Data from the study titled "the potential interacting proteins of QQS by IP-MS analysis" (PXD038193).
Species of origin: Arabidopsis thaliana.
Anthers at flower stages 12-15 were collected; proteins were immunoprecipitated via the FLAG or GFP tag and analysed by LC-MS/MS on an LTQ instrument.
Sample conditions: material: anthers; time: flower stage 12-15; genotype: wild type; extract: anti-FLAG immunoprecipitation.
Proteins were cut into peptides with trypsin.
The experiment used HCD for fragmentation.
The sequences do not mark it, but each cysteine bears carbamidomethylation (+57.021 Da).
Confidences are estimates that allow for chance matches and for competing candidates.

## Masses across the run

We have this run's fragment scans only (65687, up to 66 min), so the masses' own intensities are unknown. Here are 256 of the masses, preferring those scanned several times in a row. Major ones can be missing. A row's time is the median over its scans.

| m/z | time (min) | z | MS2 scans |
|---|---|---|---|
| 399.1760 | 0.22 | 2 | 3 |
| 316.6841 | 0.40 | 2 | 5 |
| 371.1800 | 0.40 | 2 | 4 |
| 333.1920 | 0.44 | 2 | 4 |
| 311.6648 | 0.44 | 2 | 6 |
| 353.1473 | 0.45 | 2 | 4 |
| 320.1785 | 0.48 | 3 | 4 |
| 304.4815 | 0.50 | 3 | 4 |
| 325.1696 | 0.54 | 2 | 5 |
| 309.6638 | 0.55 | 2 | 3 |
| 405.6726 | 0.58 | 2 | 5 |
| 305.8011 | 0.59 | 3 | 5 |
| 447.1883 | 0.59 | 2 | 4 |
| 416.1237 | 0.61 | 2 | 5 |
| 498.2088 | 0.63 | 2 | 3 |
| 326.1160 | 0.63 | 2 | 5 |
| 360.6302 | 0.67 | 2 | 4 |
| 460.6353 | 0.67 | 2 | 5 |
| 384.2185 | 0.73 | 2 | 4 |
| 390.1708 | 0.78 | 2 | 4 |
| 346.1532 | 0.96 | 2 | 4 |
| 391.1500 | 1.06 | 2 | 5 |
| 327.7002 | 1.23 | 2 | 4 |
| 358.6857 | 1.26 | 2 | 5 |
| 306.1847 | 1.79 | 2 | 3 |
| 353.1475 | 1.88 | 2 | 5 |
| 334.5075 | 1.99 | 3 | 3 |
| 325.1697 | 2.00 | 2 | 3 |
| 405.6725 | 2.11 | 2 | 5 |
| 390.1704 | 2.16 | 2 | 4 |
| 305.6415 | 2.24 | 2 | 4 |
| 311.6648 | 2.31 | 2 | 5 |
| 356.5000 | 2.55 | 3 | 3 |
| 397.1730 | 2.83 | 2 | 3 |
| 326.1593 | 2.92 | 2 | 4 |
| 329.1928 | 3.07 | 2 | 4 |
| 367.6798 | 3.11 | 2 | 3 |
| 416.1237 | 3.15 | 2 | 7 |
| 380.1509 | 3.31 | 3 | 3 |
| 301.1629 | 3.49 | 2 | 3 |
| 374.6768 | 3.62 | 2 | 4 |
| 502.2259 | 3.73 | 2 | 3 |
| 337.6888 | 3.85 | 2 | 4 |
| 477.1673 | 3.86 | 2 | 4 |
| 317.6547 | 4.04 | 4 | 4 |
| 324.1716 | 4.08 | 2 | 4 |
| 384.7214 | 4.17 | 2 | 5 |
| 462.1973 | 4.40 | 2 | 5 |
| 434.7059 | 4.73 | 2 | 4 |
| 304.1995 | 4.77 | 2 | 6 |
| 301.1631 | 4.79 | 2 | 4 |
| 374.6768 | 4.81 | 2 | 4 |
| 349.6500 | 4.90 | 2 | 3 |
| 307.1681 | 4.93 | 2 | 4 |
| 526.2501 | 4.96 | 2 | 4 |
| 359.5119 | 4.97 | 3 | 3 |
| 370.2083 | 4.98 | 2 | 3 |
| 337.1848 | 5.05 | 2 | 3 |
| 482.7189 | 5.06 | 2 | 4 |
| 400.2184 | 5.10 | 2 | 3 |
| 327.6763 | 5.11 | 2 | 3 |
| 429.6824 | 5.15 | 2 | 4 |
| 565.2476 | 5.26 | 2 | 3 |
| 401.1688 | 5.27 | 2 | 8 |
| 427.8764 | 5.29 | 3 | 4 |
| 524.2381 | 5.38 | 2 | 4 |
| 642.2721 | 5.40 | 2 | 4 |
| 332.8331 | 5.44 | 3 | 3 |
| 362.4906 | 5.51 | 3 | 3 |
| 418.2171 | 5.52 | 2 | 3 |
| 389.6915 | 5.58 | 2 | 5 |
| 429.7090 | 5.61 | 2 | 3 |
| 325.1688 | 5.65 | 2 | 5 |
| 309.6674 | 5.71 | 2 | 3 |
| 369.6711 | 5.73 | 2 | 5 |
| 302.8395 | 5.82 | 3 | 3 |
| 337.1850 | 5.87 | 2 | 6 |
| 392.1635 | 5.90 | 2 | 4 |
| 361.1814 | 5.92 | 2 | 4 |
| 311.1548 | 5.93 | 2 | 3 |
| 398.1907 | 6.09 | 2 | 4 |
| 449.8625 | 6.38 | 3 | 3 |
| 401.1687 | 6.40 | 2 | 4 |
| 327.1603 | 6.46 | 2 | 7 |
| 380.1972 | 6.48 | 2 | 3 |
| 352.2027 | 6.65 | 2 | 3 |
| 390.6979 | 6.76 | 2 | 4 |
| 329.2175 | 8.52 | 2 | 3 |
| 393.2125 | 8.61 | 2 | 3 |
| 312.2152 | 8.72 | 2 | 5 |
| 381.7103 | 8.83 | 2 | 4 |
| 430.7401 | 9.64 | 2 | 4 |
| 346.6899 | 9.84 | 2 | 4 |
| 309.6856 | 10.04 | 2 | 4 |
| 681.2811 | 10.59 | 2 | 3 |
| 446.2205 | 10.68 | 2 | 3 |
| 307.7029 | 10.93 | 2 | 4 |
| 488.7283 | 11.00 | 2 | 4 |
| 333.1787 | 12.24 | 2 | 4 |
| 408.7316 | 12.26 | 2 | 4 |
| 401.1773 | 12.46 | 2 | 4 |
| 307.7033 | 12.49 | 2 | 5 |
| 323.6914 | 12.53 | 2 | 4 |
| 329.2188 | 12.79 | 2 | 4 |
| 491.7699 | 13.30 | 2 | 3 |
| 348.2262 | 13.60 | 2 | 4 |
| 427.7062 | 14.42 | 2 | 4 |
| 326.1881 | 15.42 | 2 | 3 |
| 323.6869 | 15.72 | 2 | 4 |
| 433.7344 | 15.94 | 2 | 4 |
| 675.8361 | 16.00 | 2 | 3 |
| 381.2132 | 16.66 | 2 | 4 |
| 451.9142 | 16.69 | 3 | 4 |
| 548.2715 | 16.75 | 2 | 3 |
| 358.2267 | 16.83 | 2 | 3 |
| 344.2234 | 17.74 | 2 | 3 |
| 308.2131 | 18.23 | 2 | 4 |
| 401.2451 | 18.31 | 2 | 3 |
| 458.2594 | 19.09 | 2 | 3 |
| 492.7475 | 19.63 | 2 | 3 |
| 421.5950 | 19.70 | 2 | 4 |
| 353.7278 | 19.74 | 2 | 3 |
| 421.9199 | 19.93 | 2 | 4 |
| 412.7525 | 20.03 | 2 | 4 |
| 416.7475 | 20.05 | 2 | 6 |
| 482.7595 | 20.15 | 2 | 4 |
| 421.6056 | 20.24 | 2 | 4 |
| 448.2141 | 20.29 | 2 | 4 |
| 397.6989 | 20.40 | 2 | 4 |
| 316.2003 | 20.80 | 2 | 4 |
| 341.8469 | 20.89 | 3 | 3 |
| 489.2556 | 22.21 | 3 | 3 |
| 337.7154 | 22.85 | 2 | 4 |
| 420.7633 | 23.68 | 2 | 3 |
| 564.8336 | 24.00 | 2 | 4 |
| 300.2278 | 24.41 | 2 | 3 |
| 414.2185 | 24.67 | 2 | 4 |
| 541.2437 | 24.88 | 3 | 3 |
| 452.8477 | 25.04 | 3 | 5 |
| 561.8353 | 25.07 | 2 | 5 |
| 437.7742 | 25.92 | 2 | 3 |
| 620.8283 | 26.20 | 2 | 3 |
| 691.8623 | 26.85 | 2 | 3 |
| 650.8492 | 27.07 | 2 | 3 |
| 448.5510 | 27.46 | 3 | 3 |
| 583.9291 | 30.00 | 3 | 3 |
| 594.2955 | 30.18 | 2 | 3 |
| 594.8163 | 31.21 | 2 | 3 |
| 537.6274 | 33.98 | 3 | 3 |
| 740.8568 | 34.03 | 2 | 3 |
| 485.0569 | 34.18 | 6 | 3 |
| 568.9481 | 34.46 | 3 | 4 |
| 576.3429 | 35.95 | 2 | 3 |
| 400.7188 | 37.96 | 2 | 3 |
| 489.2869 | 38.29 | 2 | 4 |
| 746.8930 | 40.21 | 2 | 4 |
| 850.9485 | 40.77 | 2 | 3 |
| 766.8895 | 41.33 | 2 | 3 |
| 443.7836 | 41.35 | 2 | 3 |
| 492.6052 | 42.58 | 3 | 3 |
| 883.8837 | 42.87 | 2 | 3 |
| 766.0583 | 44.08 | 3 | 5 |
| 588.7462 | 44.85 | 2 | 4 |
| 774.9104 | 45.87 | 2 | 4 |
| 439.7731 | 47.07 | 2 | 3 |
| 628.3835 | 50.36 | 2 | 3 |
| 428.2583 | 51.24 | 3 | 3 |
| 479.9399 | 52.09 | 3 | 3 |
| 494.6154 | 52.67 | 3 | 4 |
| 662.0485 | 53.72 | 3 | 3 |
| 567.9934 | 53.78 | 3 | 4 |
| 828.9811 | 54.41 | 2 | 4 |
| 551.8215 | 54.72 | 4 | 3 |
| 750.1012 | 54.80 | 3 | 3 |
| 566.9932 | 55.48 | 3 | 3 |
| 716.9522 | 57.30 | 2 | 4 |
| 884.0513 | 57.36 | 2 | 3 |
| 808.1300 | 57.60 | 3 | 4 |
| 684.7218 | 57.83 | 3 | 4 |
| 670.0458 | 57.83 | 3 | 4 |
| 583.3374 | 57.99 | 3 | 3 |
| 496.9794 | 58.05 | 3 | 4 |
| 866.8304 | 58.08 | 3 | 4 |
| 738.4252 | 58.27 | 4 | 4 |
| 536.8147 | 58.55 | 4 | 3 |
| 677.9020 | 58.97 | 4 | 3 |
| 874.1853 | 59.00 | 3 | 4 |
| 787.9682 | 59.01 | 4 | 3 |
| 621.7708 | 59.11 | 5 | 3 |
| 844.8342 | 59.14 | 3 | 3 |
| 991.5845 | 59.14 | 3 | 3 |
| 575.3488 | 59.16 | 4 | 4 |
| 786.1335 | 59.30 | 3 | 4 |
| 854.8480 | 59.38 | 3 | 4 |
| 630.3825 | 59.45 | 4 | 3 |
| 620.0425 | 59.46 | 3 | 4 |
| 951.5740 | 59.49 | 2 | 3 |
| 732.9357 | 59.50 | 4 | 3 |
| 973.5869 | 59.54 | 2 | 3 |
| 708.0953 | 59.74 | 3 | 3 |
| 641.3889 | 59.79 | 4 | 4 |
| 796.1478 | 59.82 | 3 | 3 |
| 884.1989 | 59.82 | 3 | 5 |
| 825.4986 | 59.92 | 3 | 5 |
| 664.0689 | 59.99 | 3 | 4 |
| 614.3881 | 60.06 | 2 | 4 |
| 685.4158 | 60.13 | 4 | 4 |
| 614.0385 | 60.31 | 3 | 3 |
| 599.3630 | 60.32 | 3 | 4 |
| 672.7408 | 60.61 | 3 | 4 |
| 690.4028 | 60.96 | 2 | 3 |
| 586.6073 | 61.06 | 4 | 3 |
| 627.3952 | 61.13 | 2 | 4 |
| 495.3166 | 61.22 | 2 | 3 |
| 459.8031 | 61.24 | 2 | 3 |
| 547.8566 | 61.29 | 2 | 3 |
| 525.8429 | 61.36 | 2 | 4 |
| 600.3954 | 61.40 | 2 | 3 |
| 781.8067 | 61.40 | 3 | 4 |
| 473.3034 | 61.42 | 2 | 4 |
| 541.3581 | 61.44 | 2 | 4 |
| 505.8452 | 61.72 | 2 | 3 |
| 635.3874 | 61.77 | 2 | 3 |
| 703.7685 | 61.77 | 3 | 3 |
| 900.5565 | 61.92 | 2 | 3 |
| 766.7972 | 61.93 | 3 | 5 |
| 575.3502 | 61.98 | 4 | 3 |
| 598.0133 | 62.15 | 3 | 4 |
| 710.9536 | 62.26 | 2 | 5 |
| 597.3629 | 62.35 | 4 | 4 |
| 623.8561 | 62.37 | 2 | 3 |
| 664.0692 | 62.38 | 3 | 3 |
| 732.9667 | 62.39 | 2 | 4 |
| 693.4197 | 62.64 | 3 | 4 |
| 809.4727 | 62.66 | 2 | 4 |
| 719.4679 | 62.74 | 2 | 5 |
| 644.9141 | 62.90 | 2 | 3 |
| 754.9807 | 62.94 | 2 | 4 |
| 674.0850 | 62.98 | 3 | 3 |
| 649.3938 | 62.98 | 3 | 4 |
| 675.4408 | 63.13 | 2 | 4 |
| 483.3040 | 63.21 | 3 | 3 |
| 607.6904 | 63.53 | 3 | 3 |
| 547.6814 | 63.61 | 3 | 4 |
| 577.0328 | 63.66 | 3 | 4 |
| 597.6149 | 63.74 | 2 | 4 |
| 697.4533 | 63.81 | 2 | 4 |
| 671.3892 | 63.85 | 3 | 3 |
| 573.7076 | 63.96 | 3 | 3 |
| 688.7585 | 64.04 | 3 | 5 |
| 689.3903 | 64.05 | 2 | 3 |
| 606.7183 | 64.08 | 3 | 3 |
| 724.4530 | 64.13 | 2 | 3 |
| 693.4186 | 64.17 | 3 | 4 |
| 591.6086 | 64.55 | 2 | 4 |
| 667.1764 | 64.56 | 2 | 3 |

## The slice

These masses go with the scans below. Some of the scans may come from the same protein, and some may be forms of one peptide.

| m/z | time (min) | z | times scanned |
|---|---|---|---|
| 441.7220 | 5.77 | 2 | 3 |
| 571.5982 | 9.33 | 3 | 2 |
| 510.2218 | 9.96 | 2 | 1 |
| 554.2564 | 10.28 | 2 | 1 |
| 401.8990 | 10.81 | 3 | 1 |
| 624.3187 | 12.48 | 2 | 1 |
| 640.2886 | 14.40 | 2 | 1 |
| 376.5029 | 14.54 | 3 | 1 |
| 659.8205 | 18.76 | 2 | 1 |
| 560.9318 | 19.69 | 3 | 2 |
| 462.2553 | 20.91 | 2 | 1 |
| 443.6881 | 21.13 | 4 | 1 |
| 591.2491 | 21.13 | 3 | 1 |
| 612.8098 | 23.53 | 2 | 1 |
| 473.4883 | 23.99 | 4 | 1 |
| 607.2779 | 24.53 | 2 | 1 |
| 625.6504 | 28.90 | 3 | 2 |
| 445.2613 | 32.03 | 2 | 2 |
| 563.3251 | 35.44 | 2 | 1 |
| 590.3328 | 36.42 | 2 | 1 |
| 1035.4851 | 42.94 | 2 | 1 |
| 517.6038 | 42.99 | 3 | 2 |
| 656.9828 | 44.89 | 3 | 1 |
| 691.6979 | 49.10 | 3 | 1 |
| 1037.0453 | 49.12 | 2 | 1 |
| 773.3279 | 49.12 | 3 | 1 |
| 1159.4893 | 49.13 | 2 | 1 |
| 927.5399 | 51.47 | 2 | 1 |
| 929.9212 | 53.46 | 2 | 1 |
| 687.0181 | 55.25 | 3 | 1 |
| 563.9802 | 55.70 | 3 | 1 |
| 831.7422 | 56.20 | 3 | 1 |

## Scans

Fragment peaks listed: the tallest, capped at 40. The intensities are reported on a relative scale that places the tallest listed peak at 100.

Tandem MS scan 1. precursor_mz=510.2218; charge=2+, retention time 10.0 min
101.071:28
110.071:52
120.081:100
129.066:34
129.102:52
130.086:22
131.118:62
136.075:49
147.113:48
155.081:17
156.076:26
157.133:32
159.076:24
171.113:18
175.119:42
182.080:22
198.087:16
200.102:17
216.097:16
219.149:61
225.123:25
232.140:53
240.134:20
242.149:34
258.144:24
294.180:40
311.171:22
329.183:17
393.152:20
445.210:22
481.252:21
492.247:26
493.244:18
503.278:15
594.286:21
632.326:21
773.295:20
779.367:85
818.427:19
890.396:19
Peptide call: VFNNGMSNH (less likely, 35%)
Protein: Flavone 3'-O-methyltransferase 1 (OMT1, Q9FK25), if the peptide is right
Peak assignments: {"110.071": "imm(H)", "120.081": "imm(F)", "156.076": "y1+", "219.149": "a2+", "773.295": "y7+"}

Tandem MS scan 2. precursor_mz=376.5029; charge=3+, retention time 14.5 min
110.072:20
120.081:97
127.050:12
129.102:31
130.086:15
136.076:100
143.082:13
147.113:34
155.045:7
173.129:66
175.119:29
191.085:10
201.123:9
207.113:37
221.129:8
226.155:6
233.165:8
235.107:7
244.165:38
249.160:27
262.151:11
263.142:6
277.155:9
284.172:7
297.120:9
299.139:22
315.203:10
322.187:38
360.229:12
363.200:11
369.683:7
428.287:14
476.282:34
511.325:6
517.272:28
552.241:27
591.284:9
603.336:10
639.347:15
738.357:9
Peptide call: GNSMFSGYHK (highly likely, 90%)
Protein: Long chain acyl-CoA synthetase 2 (LACS2, Q9XIA9)
Peak assignments: {"110.072": "imm(H)", "120.081": "imm(F)", "129.102": "y1-H2O+", "130.086": "y1-NH3+", "136.076": "imm(Y)", "147.113": "y1+", "155.045": "b2-NH3+", "284.172": "y2+", "369.683": "y6++", "591.284": "y5+", "738.357": "y6+"}

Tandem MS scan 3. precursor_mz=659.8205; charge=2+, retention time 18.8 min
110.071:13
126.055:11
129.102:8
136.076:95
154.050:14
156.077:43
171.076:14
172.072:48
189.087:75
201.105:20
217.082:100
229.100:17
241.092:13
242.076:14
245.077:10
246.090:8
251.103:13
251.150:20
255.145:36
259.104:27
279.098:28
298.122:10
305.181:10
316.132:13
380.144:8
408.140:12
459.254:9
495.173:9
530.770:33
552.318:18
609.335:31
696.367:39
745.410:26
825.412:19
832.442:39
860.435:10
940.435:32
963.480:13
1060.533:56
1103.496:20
Peptide call: NGSPMSPTEIASK (almost certain, 99%)
Protein: Flavone 3'-O-methyltransferase 1 (OMT1, Q9FK25)
Peak assignments: {"129.102": "y1-H2O+", "172.072": "b2+", "241.092": "b3-H2O+", "242.076": "b3-NH3+", "259.104": "b3+", "298.122": "int SPM-H2O", "305.181": "y3+", "316.132": "int SPM", "530.770": "y10++", "745.410": "y7+", "832.442": "y8+", "963.480": "y9+", "1060.533": "y10+"}

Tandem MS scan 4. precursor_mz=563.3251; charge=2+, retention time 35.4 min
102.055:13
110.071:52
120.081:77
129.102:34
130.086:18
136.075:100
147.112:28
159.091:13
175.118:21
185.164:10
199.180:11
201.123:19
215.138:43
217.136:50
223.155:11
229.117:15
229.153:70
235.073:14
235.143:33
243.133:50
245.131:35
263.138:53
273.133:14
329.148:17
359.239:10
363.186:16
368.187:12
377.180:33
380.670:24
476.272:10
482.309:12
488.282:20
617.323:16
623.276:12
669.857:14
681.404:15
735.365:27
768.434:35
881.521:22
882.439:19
Peptide call: MLLSGAAPLPR (almost certain, 99%)
Protein: Long chain acyl-CoA synthetase 2 (LACS2, Q9XIA9)
Peak assignments: {"175.118": "y1+", "217.136": "a2+", "245.131": "b2+", "482.309": "y4+", "681.404": "y7+", "768.434": "y8+", "881.521": "y9+"}

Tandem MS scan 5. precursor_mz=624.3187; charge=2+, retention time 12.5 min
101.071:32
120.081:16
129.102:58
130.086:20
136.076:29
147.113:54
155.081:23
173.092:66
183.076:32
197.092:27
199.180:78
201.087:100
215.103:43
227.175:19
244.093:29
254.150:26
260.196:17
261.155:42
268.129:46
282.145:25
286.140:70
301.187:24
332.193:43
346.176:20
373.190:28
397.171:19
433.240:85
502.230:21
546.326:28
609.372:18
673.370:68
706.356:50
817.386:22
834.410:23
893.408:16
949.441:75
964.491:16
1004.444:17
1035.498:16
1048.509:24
Peptide call: LIQNQDEM(+15.99)IK (about even, 50%) / LIQNQDEM(+15.99)LK (less likely, 30%)
Protein: ADP,ATP carrier protein 1, mitochondrial (AAC1, P31167) (or a close relative), if the peptide is right
Peak assignments, taking the likeliest candidate: {"101.071": "imm(Q)", "129.102": "y1-H2O+", "130.086": "y1-NH3+", "147.113": "y1+", "199.180": "a2+", "227.175": "b2+", "260.196": "y2+", "502.230": "y8-H2O++", "893.408": "y7+", "1004.444": "y8-NH3+"}

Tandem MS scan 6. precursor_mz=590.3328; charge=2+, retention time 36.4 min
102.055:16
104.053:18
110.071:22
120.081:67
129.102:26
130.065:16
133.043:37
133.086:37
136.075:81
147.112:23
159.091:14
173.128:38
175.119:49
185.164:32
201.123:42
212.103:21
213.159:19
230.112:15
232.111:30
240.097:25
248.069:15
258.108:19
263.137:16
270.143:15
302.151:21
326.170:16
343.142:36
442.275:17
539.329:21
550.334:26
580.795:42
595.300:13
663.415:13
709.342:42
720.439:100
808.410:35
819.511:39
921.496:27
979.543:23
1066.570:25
Peptide call: ISCVGIIVYR (almost certain, 99%)
Protein: ADP,ATP carrier protein 1, mitochondrial (AAC1, P31167)
Peak assignments: {"133.043": "imm(C(cam))", "136.075": "imm(Y)", "173.128": "a2+", "175.119": "y1+", "201.123": "b2+", "343.142": "b3-H2O+", "550.334": "y4+", "663.415": "y5+", "720.439": "y6+", "819.511": "y7+", "979.543": "y8+", "1066.570": "y9+"}

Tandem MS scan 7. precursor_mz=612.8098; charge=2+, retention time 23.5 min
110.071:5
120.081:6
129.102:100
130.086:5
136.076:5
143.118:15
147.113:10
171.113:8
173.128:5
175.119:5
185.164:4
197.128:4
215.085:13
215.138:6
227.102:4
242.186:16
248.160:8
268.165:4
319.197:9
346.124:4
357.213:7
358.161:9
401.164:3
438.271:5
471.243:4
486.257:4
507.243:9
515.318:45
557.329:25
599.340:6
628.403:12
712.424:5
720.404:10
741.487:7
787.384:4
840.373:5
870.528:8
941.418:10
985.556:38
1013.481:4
Peptide call: GIITDATNYEK (highly likely, 90%)
Protein: 4-coumarate--CoA ligase-like 1 (4CLL1, Q9LQ12)
Peak assignments: {"129.102": "y1-H2O+", "130.086": "y1-NH3+", "136.076": "imm(Y)", "143.118": "a2+", "147.113": "y1+", "171.113": "b2+", "840.373": "y7+", "941.418": "y8+"}

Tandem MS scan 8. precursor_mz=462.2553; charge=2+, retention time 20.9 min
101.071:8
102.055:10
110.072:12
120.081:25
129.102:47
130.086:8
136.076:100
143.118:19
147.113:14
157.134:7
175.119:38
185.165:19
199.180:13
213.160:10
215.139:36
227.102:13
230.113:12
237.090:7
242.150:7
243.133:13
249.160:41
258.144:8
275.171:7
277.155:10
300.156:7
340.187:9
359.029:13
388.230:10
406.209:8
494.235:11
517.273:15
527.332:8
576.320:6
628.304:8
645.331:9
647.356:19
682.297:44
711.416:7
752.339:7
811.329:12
Peptide call: LYAGIMQK (almost certain, 98%)
Protein: Long chain acyl-CoA synthetase 2 (LACS2, Q9XIA9)
Peak assignments: {"101.071": "imm(Q)", "129.102": "y1-H2O+", "130.086": "y1-NH3+", "136.076": "imm(Y)", "147.113": "y1+", "242.150": "int AGI", "249.160": "a2+", "258.144": "y2-NH3+", "275.171": "y2+", "277.155": "b2+", "406.209": "y3+", "576.320": "y5+", "647.356": "y6+"}

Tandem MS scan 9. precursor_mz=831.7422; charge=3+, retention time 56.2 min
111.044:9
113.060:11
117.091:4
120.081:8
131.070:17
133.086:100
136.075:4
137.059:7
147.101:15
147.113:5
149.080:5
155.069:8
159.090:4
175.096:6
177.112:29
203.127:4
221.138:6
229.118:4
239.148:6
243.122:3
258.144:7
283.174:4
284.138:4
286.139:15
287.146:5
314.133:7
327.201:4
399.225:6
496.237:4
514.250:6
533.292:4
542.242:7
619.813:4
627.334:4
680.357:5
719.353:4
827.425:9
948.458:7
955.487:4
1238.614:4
Peptide call: DGLLDLPTDIDSPWQFFSEAVK (highly likely, 90%)
Protein: Long chain acyl-CoA synthetase 2 (LACS2, Q9XIA9)
Peak assignments: {"120.081": "imm(F)", "147.113": "y1+", "159.090": "imm(W)", "258.144": "a3+", "286.139": "b3+", "314.133": "int PTD", "399.225": "b4+", "496.237": "b5-H2O+", "514.250": "b5+", "533.292": "y5+", "542.242": "int PTDID", "619.813": "y10++", "627.334": "b6+", "680.357": "y6+", "827.425": "y7+", "955.487": "y8+", "1238.614": "y10+"}

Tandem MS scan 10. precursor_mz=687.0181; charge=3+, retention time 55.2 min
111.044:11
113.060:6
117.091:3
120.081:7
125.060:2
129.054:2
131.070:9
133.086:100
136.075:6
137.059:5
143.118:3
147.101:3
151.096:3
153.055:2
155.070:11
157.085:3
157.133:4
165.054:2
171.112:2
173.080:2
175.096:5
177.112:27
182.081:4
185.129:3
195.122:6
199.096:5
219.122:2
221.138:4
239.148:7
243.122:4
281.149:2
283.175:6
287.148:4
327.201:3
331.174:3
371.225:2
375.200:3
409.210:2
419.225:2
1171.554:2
Peptide call: WFAGNLASGGAAGASSLLFVY (about even, 55%)
Protein: ADP,ATP carrier protein 1, mitochondrial (AAC1, P31167) (or a close relative), if the peptide is right
Peak assignments: {"120.081": "imm(F)", "136.075": "imm(Y)", "182.081": "y1+", "281.149": "y2+"}

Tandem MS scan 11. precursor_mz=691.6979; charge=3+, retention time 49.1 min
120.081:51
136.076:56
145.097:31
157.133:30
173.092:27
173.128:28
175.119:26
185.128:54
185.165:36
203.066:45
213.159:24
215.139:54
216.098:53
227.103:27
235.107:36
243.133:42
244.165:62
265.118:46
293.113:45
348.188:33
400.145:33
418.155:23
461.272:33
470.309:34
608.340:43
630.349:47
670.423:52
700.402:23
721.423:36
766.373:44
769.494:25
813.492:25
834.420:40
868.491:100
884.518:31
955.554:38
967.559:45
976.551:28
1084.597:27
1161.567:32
Peptide call: VILAECILPETPDSSLSTK (about even, 60%)
Protein: Flavone 3'-O-methyltransferase 1 (OMT1, Q9FK25), if the peptide is right
Peak assignments: {"185.165": "a2+", "213.159": "b2+", "834.420": "y8+", "1161.567": "y11+"}
Further peaks fit a co-eluting peptide: ALLEADVSLPVVR, charge 2, m/z 691.41; its peaks: y1+ 175.119, b2+ 185.128, y4+ 470.309, y6+ 670.423, y7+ 769.494, y8+ 884.518, y9+ 955.554, y10+ 1084.597

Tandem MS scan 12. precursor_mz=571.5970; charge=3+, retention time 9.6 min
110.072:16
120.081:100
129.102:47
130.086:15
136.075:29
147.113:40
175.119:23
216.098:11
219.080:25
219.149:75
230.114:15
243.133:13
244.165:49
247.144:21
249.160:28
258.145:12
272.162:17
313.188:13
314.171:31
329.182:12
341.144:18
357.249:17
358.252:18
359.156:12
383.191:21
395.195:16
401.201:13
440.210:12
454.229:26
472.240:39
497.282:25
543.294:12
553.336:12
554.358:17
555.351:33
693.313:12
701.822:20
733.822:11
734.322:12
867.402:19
Peptide call: VFNNGM(+15.99)SNHSTITM(+15.99)K (about even, 60%)
Protein: Flavone 3'-O-methyltransferase 1 (OMT1, Q9FK25), if the peptide is right
Peak assignments: {"110.072": "imm(H)", "120.081": "imm(F)", "129.102": "y1-H2O+", "130.086": "y1-NH3+", "147.113": "y1+", "219.149": "a2+", "247.144": "b2+", "395.195": "y3+", "701.822": "y13-CH4SO++", "733.822": "y13++", "734.322": "y13++ isotope"}

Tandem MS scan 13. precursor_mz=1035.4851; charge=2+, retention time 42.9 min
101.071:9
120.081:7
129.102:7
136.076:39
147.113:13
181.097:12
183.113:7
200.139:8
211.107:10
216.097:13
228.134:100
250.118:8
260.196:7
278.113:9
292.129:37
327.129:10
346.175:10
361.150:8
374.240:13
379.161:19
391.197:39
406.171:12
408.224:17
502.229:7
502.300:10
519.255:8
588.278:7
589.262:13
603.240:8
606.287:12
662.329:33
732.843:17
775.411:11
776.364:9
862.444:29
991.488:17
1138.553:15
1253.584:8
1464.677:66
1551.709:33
Peptide call: LNYQSPNDFESLCQNLK (almost certain, 99%)
Protein: Long chain acyl-CoA synthetase 2 (LACS2, Q9XIA9)
Peak assignments: {"101.071": "imm(Q)", "120.081": "imm(F)", "129.102": "y1-H2O+", "136.076": "imm(Y)", "147.113": "y1+", "200.139": "a2+", "211.107": "b2-NH3+", "216.097": "int QS", "228.134": "b2+", "250.118": "int NY-CO", "260.196": "y2+", "278.113": "int NY", "292.129": "int YQ", "327.129": "int PND", "361.150": "int YQS-H2O", "374.240": "y3+", "379.161": "int YQS", "391.197": "b3+", "406.171": "int NYQ", "502.229": "b4-NH3+", "502.300": "y4+", "519.255": "b4+", "588.278": "b5-H2O+", "589.262": "b5-NH3+", "603.240": "int PNDFE", "606.287": "b5+", "662.329": "y5+", "732.843": "y12++", "775.411": "y6+", "776.364": "y13++", "862.444": "y7+", "991.488": "y8+", "1138.553": "y9+", "1253.584": "y10+", "1464.677": "y12+", "1551.709": "y13+"}

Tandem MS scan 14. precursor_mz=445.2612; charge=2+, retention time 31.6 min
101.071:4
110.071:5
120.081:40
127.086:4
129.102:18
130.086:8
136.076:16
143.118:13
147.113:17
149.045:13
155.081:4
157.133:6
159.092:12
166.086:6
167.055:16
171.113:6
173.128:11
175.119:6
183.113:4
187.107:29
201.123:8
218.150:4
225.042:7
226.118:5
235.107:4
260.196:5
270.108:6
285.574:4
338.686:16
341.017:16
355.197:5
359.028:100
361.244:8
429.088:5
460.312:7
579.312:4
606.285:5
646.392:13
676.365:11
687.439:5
Peptide call: GSVWVTLK (almost certain, 99%)
Protein: Signal recognition particle 14 kDa protein (SRP14, O04421)
Peak assignments: {"129.102": "y1-H2O+", "130.086": "y1-NH3+", "147.113": "y1+", "159.092": "imm(W)", "226.118": "b3-H2O+", "260.196": "y2+", "361.244": "y3+", "460.312": "y4+", "646.392": "y5+"}

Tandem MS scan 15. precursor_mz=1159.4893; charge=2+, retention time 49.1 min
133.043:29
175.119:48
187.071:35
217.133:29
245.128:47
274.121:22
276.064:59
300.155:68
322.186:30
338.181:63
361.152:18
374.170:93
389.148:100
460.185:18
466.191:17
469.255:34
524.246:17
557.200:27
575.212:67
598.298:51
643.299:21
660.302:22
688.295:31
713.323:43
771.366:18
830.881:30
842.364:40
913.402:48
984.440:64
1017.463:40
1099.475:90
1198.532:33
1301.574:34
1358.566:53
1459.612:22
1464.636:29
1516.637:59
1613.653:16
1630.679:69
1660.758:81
Peptide call: GEICDINGTCVDAAEDEFFR (almost certain, 99%)
Protein: ATP synthase gamma chain 1, chloroplastic (ATPC1, Q01908)
Peak assignments: {"133.043": "imm(C(cam))", "175.119": "y1+", "187.071": "b2+", "274.121": "int IC", "276.064": "int CD", "300.155": "b3+", "322.186": "y2+", "361.152": "int TCV", "389.148": "int ICD", "460.185": "b4+", "469.255": "y3+", "557.200": "b5-H2O+", "575.212": "b5+", "598.298": "y4+", "660.302": "a6+", "688.295": "b6+", "713.323": "y5+", "842.364": "y6+", "913.402": "y7+", "984.440": "y8+", "1099.475": "y9+", "1198.532": "y10+", "1358.566": "y11+", "1459.612": "y12+", "1516.637": "y13+", "1613.653": "y14-NH3+", "1630.679": "y14+"}

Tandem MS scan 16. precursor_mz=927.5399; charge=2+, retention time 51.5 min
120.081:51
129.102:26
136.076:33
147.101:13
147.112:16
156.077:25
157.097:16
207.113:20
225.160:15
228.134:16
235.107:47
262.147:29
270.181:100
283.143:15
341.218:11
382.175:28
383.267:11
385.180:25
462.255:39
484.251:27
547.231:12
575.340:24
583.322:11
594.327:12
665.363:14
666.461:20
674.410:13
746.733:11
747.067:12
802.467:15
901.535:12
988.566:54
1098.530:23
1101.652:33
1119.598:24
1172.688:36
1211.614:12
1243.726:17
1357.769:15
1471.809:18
Peptide call: GVILNNAAISVQVLSIDK (almost certain, 99%)
Protein: Long chain acyl-CoA synthetase 2 (LACS2, Q9XIA9)
Peak assignments: {"129.102": "a2+", "147.112": "y1+", "157.097": "b2+", "228.134": "int LN", "270.181": "b3+", "341.218": "int ILN", "383.267": "b4+", "462.255": "y4+", "575.340": "y5+", "594.327": "b6-NH3+", "665.363": "b7-NH3+", "674.410": "y6+", "802.467": "y7+", "901.535": "y8+", "988.566": "y9+", "1101.652": "y10+", "1172.688": "y11+", "1243.726": "y12+", "1357.769": "y13+", "1471.809": "y14+"}

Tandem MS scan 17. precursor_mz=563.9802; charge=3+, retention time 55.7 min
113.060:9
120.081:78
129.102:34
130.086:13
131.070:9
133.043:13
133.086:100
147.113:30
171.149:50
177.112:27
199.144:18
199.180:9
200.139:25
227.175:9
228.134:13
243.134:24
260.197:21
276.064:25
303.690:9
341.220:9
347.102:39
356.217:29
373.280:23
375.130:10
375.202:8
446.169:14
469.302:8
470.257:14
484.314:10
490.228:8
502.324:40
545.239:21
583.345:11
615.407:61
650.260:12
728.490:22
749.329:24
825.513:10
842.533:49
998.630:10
Peptide call: VVCDAFGVNLIELLK (almost certain, 99%)
Protein: Flavone 3'-O-methyltransferase 1 (OMT1, Q9FK25)
Peak assignments: {"120.081": "imm(F)", "129.102": "y1-H2O+", "130.086": "y1-NH3+", "133.043": "imm(C(cam))", "147.113": "y1+", "171.149": "a2+", "199.144": "b2+", "199.180": "int LI-CO", "200.139": "int NL-CO", "227.175": "int LI", "228.134": "int NL", "243.134": "int IE", "260.197": "y2+", "276.064": "int CD", "341.220": "int NLI", "347.102": "int CDA", "356.217": "int LIE", "373.280": "y3+", "375.130": "int VCD", "375.202": "int AFGV", "446.169": "int VCDA", "469.302": "int LIEL", "470.257": "int NLIE", "484.314": "y4-H2O+", "502.324": "y4+", "545.239": "b5+", "615.407": "y5+", "728.490": "y6+", "749.329": "b7+", "825.513": "y7-NH3+", "842.533": "y7+", "998.630": "y9+"}

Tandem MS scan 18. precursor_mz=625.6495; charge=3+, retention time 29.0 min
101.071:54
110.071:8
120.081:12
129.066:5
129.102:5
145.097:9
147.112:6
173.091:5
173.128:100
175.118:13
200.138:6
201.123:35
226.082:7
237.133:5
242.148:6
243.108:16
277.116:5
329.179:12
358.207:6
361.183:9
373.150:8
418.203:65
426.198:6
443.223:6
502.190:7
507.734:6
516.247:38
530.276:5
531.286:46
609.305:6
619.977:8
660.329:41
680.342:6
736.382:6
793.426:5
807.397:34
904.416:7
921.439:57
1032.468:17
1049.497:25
Peptide call: QVVHVDCIMLAHNPGGK (highly likely, 90%)
Protein: Flavone 3'-O-methyltransferase 1 (OMT1, Q9FK25)
Peak assignments: {"101.071": "a1+", "110.071": "imm(H)", "129.102": "y1-H2O+", "147.112": "y1+", "200.138": "a2+", "358.207": "y4+", "609.305": "y6+", "619.977": "parent-NH3+++", "680.342": "y7+", "793.426": "y8+"}
Further peaks fit a co-eluting peptide: SLQNFEIGGER, charge 2, m/z 625.31; its peaks: y1+ 175.118, b2+ 201.123, b3+ 329.179, y3+ 361.183, y4+ 418.203, b4+ 443.223, y5+ 531.286, y6+ 660.329, y7+ 807.397, y8+ 921.439, y9+ 1049.497

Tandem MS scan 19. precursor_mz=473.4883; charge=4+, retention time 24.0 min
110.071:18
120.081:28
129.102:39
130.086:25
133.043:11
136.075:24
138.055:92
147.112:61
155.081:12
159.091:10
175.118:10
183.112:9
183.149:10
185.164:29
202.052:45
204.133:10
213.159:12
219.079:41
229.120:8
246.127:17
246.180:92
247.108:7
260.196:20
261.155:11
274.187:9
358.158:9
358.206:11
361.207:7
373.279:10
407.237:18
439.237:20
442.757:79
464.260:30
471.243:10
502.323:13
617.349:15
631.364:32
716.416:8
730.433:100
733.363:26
Peptide call: QVVHVDCIM(+15.99)LAHNPGGK (highly likely, 90%)
Protein: Flavone 3'-O-methyltransferase 1 (OMT1, Q9FK25)
Peak assignments: {"110.071": "imm(H)", "129.102": "y1-H2O+", "130.086": "y1-NH3+", "133.043": "imm(C(cam))", "147.112": "y1+", "204.133": "y2+", "261.155": "y3+", "358.206": "y4+", "464.260": "b4+"}

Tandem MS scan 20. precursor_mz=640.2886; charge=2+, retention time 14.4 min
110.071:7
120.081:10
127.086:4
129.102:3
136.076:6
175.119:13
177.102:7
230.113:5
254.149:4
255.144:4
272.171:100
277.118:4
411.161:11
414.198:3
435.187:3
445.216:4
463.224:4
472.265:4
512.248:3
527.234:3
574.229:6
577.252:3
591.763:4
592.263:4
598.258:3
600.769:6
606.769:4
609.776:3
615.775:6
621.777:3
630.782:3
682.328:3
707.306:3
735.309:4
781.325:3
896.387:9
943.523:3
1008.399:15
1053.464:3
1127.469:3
Peptide call: SAFEYHGTDPR (almost certain, 99%)
Protein: Flavone 3'-O-methyltransferase 1 (OMT1, Q9FK25)
Peak assignments: {"110.071": "imm(H)", "120.081": "imm(F)", "136.076": "imm(Y)", "175.119": "y1+", "255.144": "y2-NH3+", "272.171": "y2+", "277.118": "int FE", "411.161": "int HGTD", "435.187": "b4+", "682.328": "y6+", "735.309": "b6+", "1008.399": "b9+"}

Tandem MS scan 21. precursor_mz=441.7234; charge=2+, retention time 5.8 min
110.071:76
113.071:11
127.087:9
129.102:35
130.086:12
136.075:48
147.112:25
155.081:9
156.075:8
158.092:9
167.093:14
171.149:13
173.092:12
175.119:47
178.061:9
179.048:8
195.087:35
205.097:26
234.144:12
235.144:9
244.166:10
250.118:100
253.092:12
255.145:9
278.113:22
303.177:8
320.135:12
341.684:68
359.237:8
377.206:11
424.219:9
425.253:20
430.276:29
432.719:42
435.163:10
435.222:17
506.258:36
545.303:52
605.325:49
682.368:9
Peptide call: EAHDAAIR (almost certain, 99%)
Protein: Long chain acyl-CoA synthetase 2 (LACS2, Q9XIA9)
Peak assignments: {"110.071": "imm(H)", "158.092": "y1-NH3+", "173.092": "a2+", "175.119": "y1+", "253.092": "int HD", "320.135": "b3-H2O+", "341.684": "y6++", "359.237": "y3+", "377.206": "y7++", "430.276": "y4+", "432.719": "parent-H2O++", "435.163": "b4-H2O+", "545.303": "y5+", "682.368": "y6+"}

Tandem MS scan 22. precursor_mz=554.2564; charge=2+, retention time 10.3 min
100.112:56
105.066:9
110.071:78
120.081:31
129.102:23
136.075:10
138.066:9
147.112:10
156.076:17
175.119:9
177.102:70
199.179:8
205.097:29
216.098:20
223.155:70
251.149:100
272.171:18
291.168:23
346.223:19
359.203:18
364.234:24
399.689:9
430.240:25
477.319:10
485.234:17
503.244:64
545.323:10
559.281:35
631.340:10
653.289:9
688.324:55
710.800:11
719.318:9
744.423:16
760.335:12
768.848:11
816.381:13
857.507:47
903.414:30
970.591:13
Peptide call: GFSQEEASPR (almost certain, 99%)
Protein: Long chain acyl-CoA synthetase 2 (LACS2, Q9XIA9)
Peak assignments: {"120.081": "imm(F)", "175.119": "y1+", "177.102": "a2+", "205.097": "b2+", "272.171": "y2+", "359.203": "y3+", "399.689": "y7-H2O++", "430.240": "y4+", "559.281": "y5+", "688.324": "y6+", "816.381": "y7+", "903.414": "y8+"}

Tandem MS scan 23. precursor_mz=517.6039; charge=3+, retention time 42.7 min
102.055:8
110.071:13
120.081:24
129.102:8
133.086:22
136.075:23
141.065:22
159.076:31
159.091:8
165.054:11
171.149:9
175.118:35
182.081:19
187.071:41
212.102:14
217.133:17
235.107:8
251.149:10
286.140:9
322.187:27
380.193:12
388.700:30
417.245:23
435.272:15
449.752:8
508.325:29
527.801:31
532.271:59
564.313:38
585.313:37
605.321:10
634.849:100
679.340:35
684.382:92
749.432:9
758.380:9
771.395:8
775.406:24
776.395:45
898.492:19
Peptide call: AIHLEPNPFDIER (almost certain, 99%)
Protein: Long chain acyl-CoA synthetase 2 (LACS2, Q9XIA9)
Peak assignments: {"102.055": "imm(E)", "110.071": "imm(H)", "120.081": "imm(F)", "175.118": "y1+", "322.187": "b3+", "380.193": "int HLE", "388.700": "y6++", "417.245": "y3+", "435.272": "b4+", "532.271": "y4+", "564.313": "b5+", "679.340": "y5+", "758.380": "b7-NH3+", "775.406": "b7+", "776.395": "y6+"}

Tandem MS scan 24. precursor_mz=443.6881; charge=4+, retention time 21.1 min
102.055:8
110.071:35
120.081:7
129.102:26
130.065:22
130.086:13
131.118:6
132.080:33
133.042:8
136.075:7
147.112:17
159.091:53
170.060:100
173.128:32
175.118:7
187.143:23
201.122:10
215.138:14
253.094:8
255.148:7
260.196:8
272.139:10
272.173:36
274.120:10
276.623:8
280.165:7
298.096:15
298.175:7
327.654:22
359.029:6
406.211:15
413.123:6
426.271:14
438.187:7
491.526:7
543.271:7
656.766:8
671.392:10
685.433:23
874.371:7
Peptide call: WICHDWSDEHCVK (almost certain, 99%)
Protein: Flavone 3'-O-methyltransferase 1 (OMT1, Q9FK25)
Peak assignments: {"102.055": "imm(E)", "110.071": "imm(H)", "129.102": "y1-H2O+", "130.086": "y1-NH3+", "133.042": "imm(C(cam))", "147.112": "y1+", "159.091": "imm(W)", "272.139": "y4++", "272.173": "a2+", "327.654": "y5-H2O++", "406.211": "y3+", "413.123": "int CHD", "438.187": "y10+++", "491.526": "y11+++", "543.271": "y4+", "656.766": "y10++", "874.371": "y7+"}

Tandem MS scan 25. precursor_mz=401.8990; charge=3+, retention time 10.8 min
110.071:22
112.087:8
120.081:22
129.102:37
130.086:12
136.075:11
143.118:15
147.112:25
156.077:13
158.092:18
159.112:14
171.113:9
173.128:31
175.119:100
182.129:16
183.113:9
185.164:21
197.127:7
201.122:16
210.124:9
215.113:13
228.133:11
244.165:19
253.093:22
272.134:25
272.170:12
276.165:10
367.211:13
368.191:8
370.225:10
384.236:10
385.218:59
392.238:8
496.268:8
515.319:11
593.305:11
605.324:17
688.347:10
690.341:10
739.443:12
Peptide call: VLHDPEIKPR (highly likely, 90%)
Protein: HD/PDEase domain-containing protein (C24_LOCUS1783, A0A5S9UUM0)
Peak assignments: {"110.071": "imm(H)", "112.087": "imm(R-NH3)", "158.092": "y1-NH3+", "175.119": "y1+", "185.164": "a2+", "272.170": "y2+", "370.225": "y6++", "496.268": "y8++", "739.443": "y6+"}

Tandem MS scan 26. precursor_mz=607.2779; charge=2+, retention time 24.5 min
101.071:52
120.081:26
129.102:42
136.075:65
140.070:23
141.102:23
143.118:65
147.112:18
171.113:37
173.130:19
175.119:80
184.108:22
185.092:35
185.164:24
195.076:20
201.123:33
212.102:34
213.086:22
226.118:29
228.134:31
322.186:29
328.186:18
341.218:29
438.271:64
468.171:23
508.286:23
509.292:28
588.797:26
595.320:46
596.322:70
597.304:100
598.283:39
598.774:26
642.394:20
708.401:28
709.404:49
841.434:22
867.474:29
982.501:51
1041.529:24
Peptide call: QEDNEYIFR (more likely than not, 70%)
Protein: 4-coumarate--CoA ligase-like 1 (4CLL1, Q9LQ12), if the peptide is right
Peak assignments: {"101.071": "a1+", "120.081": "imm(F)", "136.075": "imm(Y)", "175.119": "y1+", "322.186": "y2+", "598.283": "parent-H2O++", "598.774": "parent-NH3++", "841.434": "y6+"}

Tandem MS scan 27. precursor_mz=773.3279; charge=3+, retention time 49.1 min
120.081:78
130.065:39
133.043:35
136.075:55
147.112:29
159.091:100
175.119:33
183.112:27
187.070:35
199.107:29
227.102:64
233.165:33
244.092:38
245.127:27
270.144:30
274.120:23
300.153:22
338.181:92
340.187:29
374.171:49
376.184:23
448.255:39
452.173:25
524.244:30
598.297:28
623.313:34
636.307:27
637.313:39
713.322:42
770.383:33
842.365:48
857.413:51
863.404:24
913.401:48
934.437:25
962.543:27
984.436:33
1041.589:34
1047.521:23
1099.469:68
Same neutral mass as scan 15, at another charge and at about the same time. Recurring here: scan 15's b3+, y1+, y4+, y5+, y6+, y7+, y8+ and y9+.
Peptide call: GEICDINGTCVDAAEDEFFR (highly likely, 90%)
Protein: ATP synthase gamma chain 1, chloroplastic (ATPC1, Q01908)
Peak assignments: {"120.081": "imm(F)", "133.043": "imm(C(cam))", "175.119": "y1+", "187.070": "b2+", "300.153": "b3+", "598.297": "y4+", "713.322": "y5+", "842.365": "y6+", "913.401": "y7+", "984.436": "y8+", "1099.469": "y9+"}

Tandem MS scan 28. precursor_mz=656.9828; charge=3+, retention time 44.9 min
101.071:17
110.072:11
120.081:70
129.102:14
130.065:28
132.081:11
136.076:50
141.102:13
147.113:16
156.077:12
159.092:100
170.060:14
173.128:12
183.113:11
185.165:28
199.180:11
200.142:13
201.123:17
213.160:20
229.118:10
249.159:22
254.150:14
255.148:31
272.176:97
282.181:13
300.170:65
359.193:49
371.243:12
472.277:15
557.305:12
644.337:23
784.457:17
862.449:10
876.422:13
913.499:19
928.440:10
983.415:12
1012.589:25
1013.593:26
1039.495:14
Peptide call: LVSVPEM(+15.99)GYDAFSADVPR (highly likely, 90%)
Protein: Long chain acyl-CoA synthetase 2 (LACS2, Q9XIA9)
Peak assignments: {"120.081": "imm(F)", "136.076": "imm(Y)", "185.165": "a2+", "213.160": "b2+", "255.148": "y2-NH3+", "272.176": "y2+", "282.181": "b3-H2O+", "371.243": "y3+", "557.305": "y5+", "644.337": "y6+", "862.449": "y8+", "928.440": "y17++"}

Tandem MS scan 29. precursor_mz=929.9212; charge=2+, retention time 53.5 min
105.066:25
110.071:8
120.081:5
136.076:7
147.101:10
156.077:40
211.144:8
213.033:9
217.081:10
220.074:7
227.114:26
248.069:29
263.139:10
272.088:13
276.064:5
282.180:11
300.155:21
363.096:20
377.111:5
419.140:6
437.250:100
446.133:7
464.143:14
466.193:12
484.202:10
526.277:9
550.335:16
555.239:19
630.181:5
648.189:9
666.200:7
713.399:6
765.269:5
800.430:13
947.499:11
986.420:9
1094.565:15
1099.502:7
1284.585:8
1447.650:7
Peptide call: SCDTSDVFFSYLPLAH (almost certain, 99%)
Protein: Long chain acyl-CoA synthetase 2 (LACS2, Q9XIA9)
Peak assignments: {"110.071": "imm(H)", "120.081": "imm(F)", "136.076": "imm(Y)", "156.077": "y1+", "211.144": "int LP", "217.081": "int DT", "220.074": "a2+", "227.114": "y2+", "248.069": "b2+", "276.064": "int CD", "282.180": "int PLA", "363.096": "b3+", "377.111": "int CDT", "419.140": "int DTSD", "437.250": "y4+", "446.133": "b4-H2O+", "464.143": "b4+", "550.335": "y5+", "648.189": "b6-H2O+", "666.200": "b6+", "713.399": "y6+", "765.269": "b7+", "800.430": "y7+", "947.499": "y8+", "1094.565": "y9+"}

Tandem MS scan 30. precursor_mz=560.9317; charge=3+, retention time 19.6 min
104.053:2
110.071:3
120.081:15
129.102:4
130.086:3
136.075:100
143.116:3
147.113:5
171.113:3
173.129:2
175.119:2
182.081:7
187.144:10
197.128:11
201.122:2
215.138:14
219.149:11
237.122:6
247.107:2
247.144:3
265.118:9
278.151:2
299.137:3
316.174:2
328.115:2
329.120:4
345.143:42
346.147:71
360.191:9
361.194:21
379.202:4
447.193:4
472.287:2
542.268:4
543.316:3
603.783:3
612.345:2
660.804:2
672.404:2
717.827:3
Peptide call: VFNNGMSNHSTITMK (highly likely, 90%)
Protein: Flavone 3'-O-methyltransferase 1 (OMT1, Q9FK25)
Peak assignments: {"104.053": "imm(M)", "110.071": "imm(H)", "120.081": "imm(F)", "129.102": "y1-H2O+", "130.086": "y1-NH3+", "147.113": "y1+", "219.149": "a2+", "247.144": "b2+", "278.151": "y2+", "379.202": "y3+", "603.783": "y11++", "660.804": "y12++", "717.827": "y13++"}

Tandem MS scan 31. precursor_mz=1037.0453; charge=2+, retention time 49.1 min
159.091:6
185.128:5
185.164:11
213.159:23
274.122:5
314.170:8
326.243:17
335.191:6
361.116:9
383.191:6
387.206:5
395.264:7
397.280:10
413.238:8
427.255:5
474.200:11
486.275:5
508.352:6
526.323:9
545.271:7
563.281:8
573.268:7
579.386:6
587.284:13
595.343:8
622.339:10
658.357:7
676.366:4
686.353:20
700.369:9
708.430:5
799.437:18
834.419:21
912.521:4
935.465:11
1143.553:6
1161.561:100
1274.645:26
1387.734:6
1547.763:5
Peptide call: VILAECILPETPDSSLSTK (almost certain, 99%)
Protein: Flavone 3'-O-methyltransferase 1 (OMT1, Q9FK25)
Peak assignments: {"185.128": "int LA", "185.164": "a2+", "213.159": "b2+", "274.122": "int CI", "314.170": "int LAE", "326.243": "b3+", "335.191": "y3+", "361.116": "int AEC", "387.206": "int CIL", "397.280": "b4+", "427.255": "int ILAE", "474.200": "int LAEC", "526.323": "b5+", "622.339": "y6+", "658.357": "a6+", "686.353": "b6+", "799.437": "b7+", "834.419": "y8+", "912.521": "b8+", "935.465": "y9+", "1143.553": "y11-H2O+", "1161.561": "y11+", "1274.645": "y12+", "1387.734": "y13+", "1547.763": "y14+"}

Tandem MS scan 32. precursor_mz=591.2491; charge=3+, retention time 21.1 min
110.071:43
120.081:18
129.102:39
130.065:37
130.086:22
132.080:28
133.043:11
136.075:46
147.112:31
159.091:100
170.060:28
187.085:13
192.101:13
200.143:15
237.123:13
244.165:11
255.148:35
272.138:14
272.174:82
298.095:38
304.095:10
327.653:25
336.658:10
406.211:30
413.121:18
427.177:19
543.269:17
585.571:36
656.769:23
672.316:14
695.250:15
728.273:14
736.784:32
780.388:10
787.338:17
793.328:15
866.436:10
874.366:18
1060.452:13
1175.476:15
The same neutral mass as scan 24, at another charge and at about the same time. Shared peaks include scan 24's y1+, y3+, y4+, y4++, y7+ and y10++.
Peptide call: WICHDWSDEHCVK (almost certain, 99%)
Protein: Flavone 3'-O-methyltransferase 1 (OMT1, Q9FK25)
Peak assignments: {"110.071": "imm(H)", "129.102": "y1-H2O+", "130.086": "y1-NH3+", "133.043": "imm(C(cam))", "147.112": "y1+", "159.091": "imm(W)", "272.138": "y4++", "272.174": "a2+", "298.095": "int CH", "327.653": "y5-H2O++", "336.658": "y5++", "406.211": "y3+", "413.121": "int CHD", "543.269": "y4+", "585.571": "parent-NH3+++", "656.769": "y10++", "672.316": "y5+", "728.273": "y11-NH3++", "736.784": "y11++", "787.338": "y6+", "793.328": "y12++", "874.366": "y7+", "1060.452": "y8+", "1175.476": "y9+"}

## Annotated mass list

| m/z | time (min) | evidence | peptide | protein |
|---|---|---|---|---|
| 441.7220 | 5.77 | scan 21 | EAHDAAIR | LACS2 |
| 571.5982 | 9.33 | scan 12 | VFNNGM(+15.99)SNHSTITM(+15.99)K (uncertain) | OMT1, if the peptide is right |
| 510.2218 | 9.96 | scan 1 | VFNNGMSNH (only a guess) | OMT1, if the peptide is right |
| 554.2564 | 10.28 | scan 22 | GFSQEEASPR | LACS2 |
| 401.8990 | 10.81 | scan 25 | VLHDPEIKPR | HD/PDEase domain-containing protein (A0A5S9UUM0) |
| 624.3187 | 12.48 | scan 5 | LIQNQDEM(+15.99)IK (uncertain) | AAC1 (or a close relative), if the peptide is right |
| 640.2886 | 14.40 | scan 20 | SAFEYHGTDPR | OMT1 |
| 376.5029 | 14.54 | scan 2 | GNSMFSGYHK | LACS2 |
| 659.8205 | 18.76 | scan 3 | NGSPMSPTEIASK | OMT1 |
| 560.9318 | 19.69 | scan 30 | VFNNGMSNHSTITMK | OMT1 |
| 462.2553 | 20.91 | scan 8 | LYAGIMQK | LACS2 |
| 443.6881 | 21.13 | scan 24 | WICHDWSDEHCVK | OMT1 |
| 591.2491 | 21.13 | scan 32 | WICHDWSDEHCVK | OMT1 |
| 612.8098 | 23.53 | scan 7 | GIITDATNYEK | 4CLL1 |
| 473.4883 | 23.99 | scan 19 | QVVHVDCIM(+15.99)LAHNPGGK | OMT1 |
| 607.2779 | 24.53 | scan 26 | QEDNEYIFR (uncertain) | 4CLL1, if the peptide is right |
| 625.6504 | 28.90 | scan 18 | QVVHVDCIMLAHNPGGK | OMT1 |
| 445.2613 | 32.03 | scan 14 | GSVWVTLK | SRP14 |
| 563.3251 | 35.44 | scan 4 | MLLSGAAPLPR | LACS2 |
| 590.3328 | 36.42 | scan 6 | ISCVGIIVYR | AAC1 |
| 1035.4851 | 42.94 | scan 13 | LNYQSPNDFESLCQNLK | LACS2 |
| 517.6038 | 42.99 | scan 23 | AIHLEPNPFDIER | LACS2 |
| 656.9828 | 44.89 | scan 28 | LVSVPEM(+15.99)GYDAFSADVPR | LACS2 |
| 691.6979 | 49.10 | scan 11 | VILAECILPETPDSSLSTK (uncertain) | OMT1, if the peptide is right |
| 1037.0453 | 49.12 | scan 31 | VILAECILPETPDSSLSTK | OMT1 |
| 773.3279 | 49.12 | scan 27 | GEICDINGTCVDAAEDEFFR | ATPC1 |
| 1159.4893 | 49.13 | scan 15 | GEICDINGTCVDAAEDEFFR | ATPC1 |
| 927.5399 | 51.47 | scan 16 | GVILNNAAISVQVLSIDK | LACS2 |
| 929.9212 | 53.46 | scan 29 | SCDTSDVFFSYLPLAH | LACS2 |
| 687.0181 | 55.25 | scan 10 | WFAGNLASGGAAGASSLLFVY (uncertain) | AAC1 (or a close relative), if the peptide is right |
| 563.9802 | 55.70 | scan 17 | VVCDAFGVNLIELLK | OMT1 |
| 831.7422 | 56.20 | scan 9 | DGLLDLPTDIDSPWQFFSEAVK | LACS2 |

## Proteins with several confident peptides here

- Scans 2, 4, 8, 9, 13, 16, 21, 22, 23, 28 and 29: 11 peptides of Long chain acyl-CoA synthetase 2 (LACS2, Q9XIA9). These scans cover residues 35-56, 84-91, 240-257, 265-280, 329-336, 362-371, 390-400, 452-469, 476-485, 577-593 and 619-631 of its 665 residues.
- Scans 3, 17, 18, 19, 20, 24, 30, 31 and 32: 7 peptides of Flavone 3'-O-methyltransferase 1 (OMT1, Q9FK25). These scans cover residues 51-63, 159-169, 173-187, 264-276, 291-326 and 347-361 of its 363 residues. Scans 1, 11 and 12 may belong here too.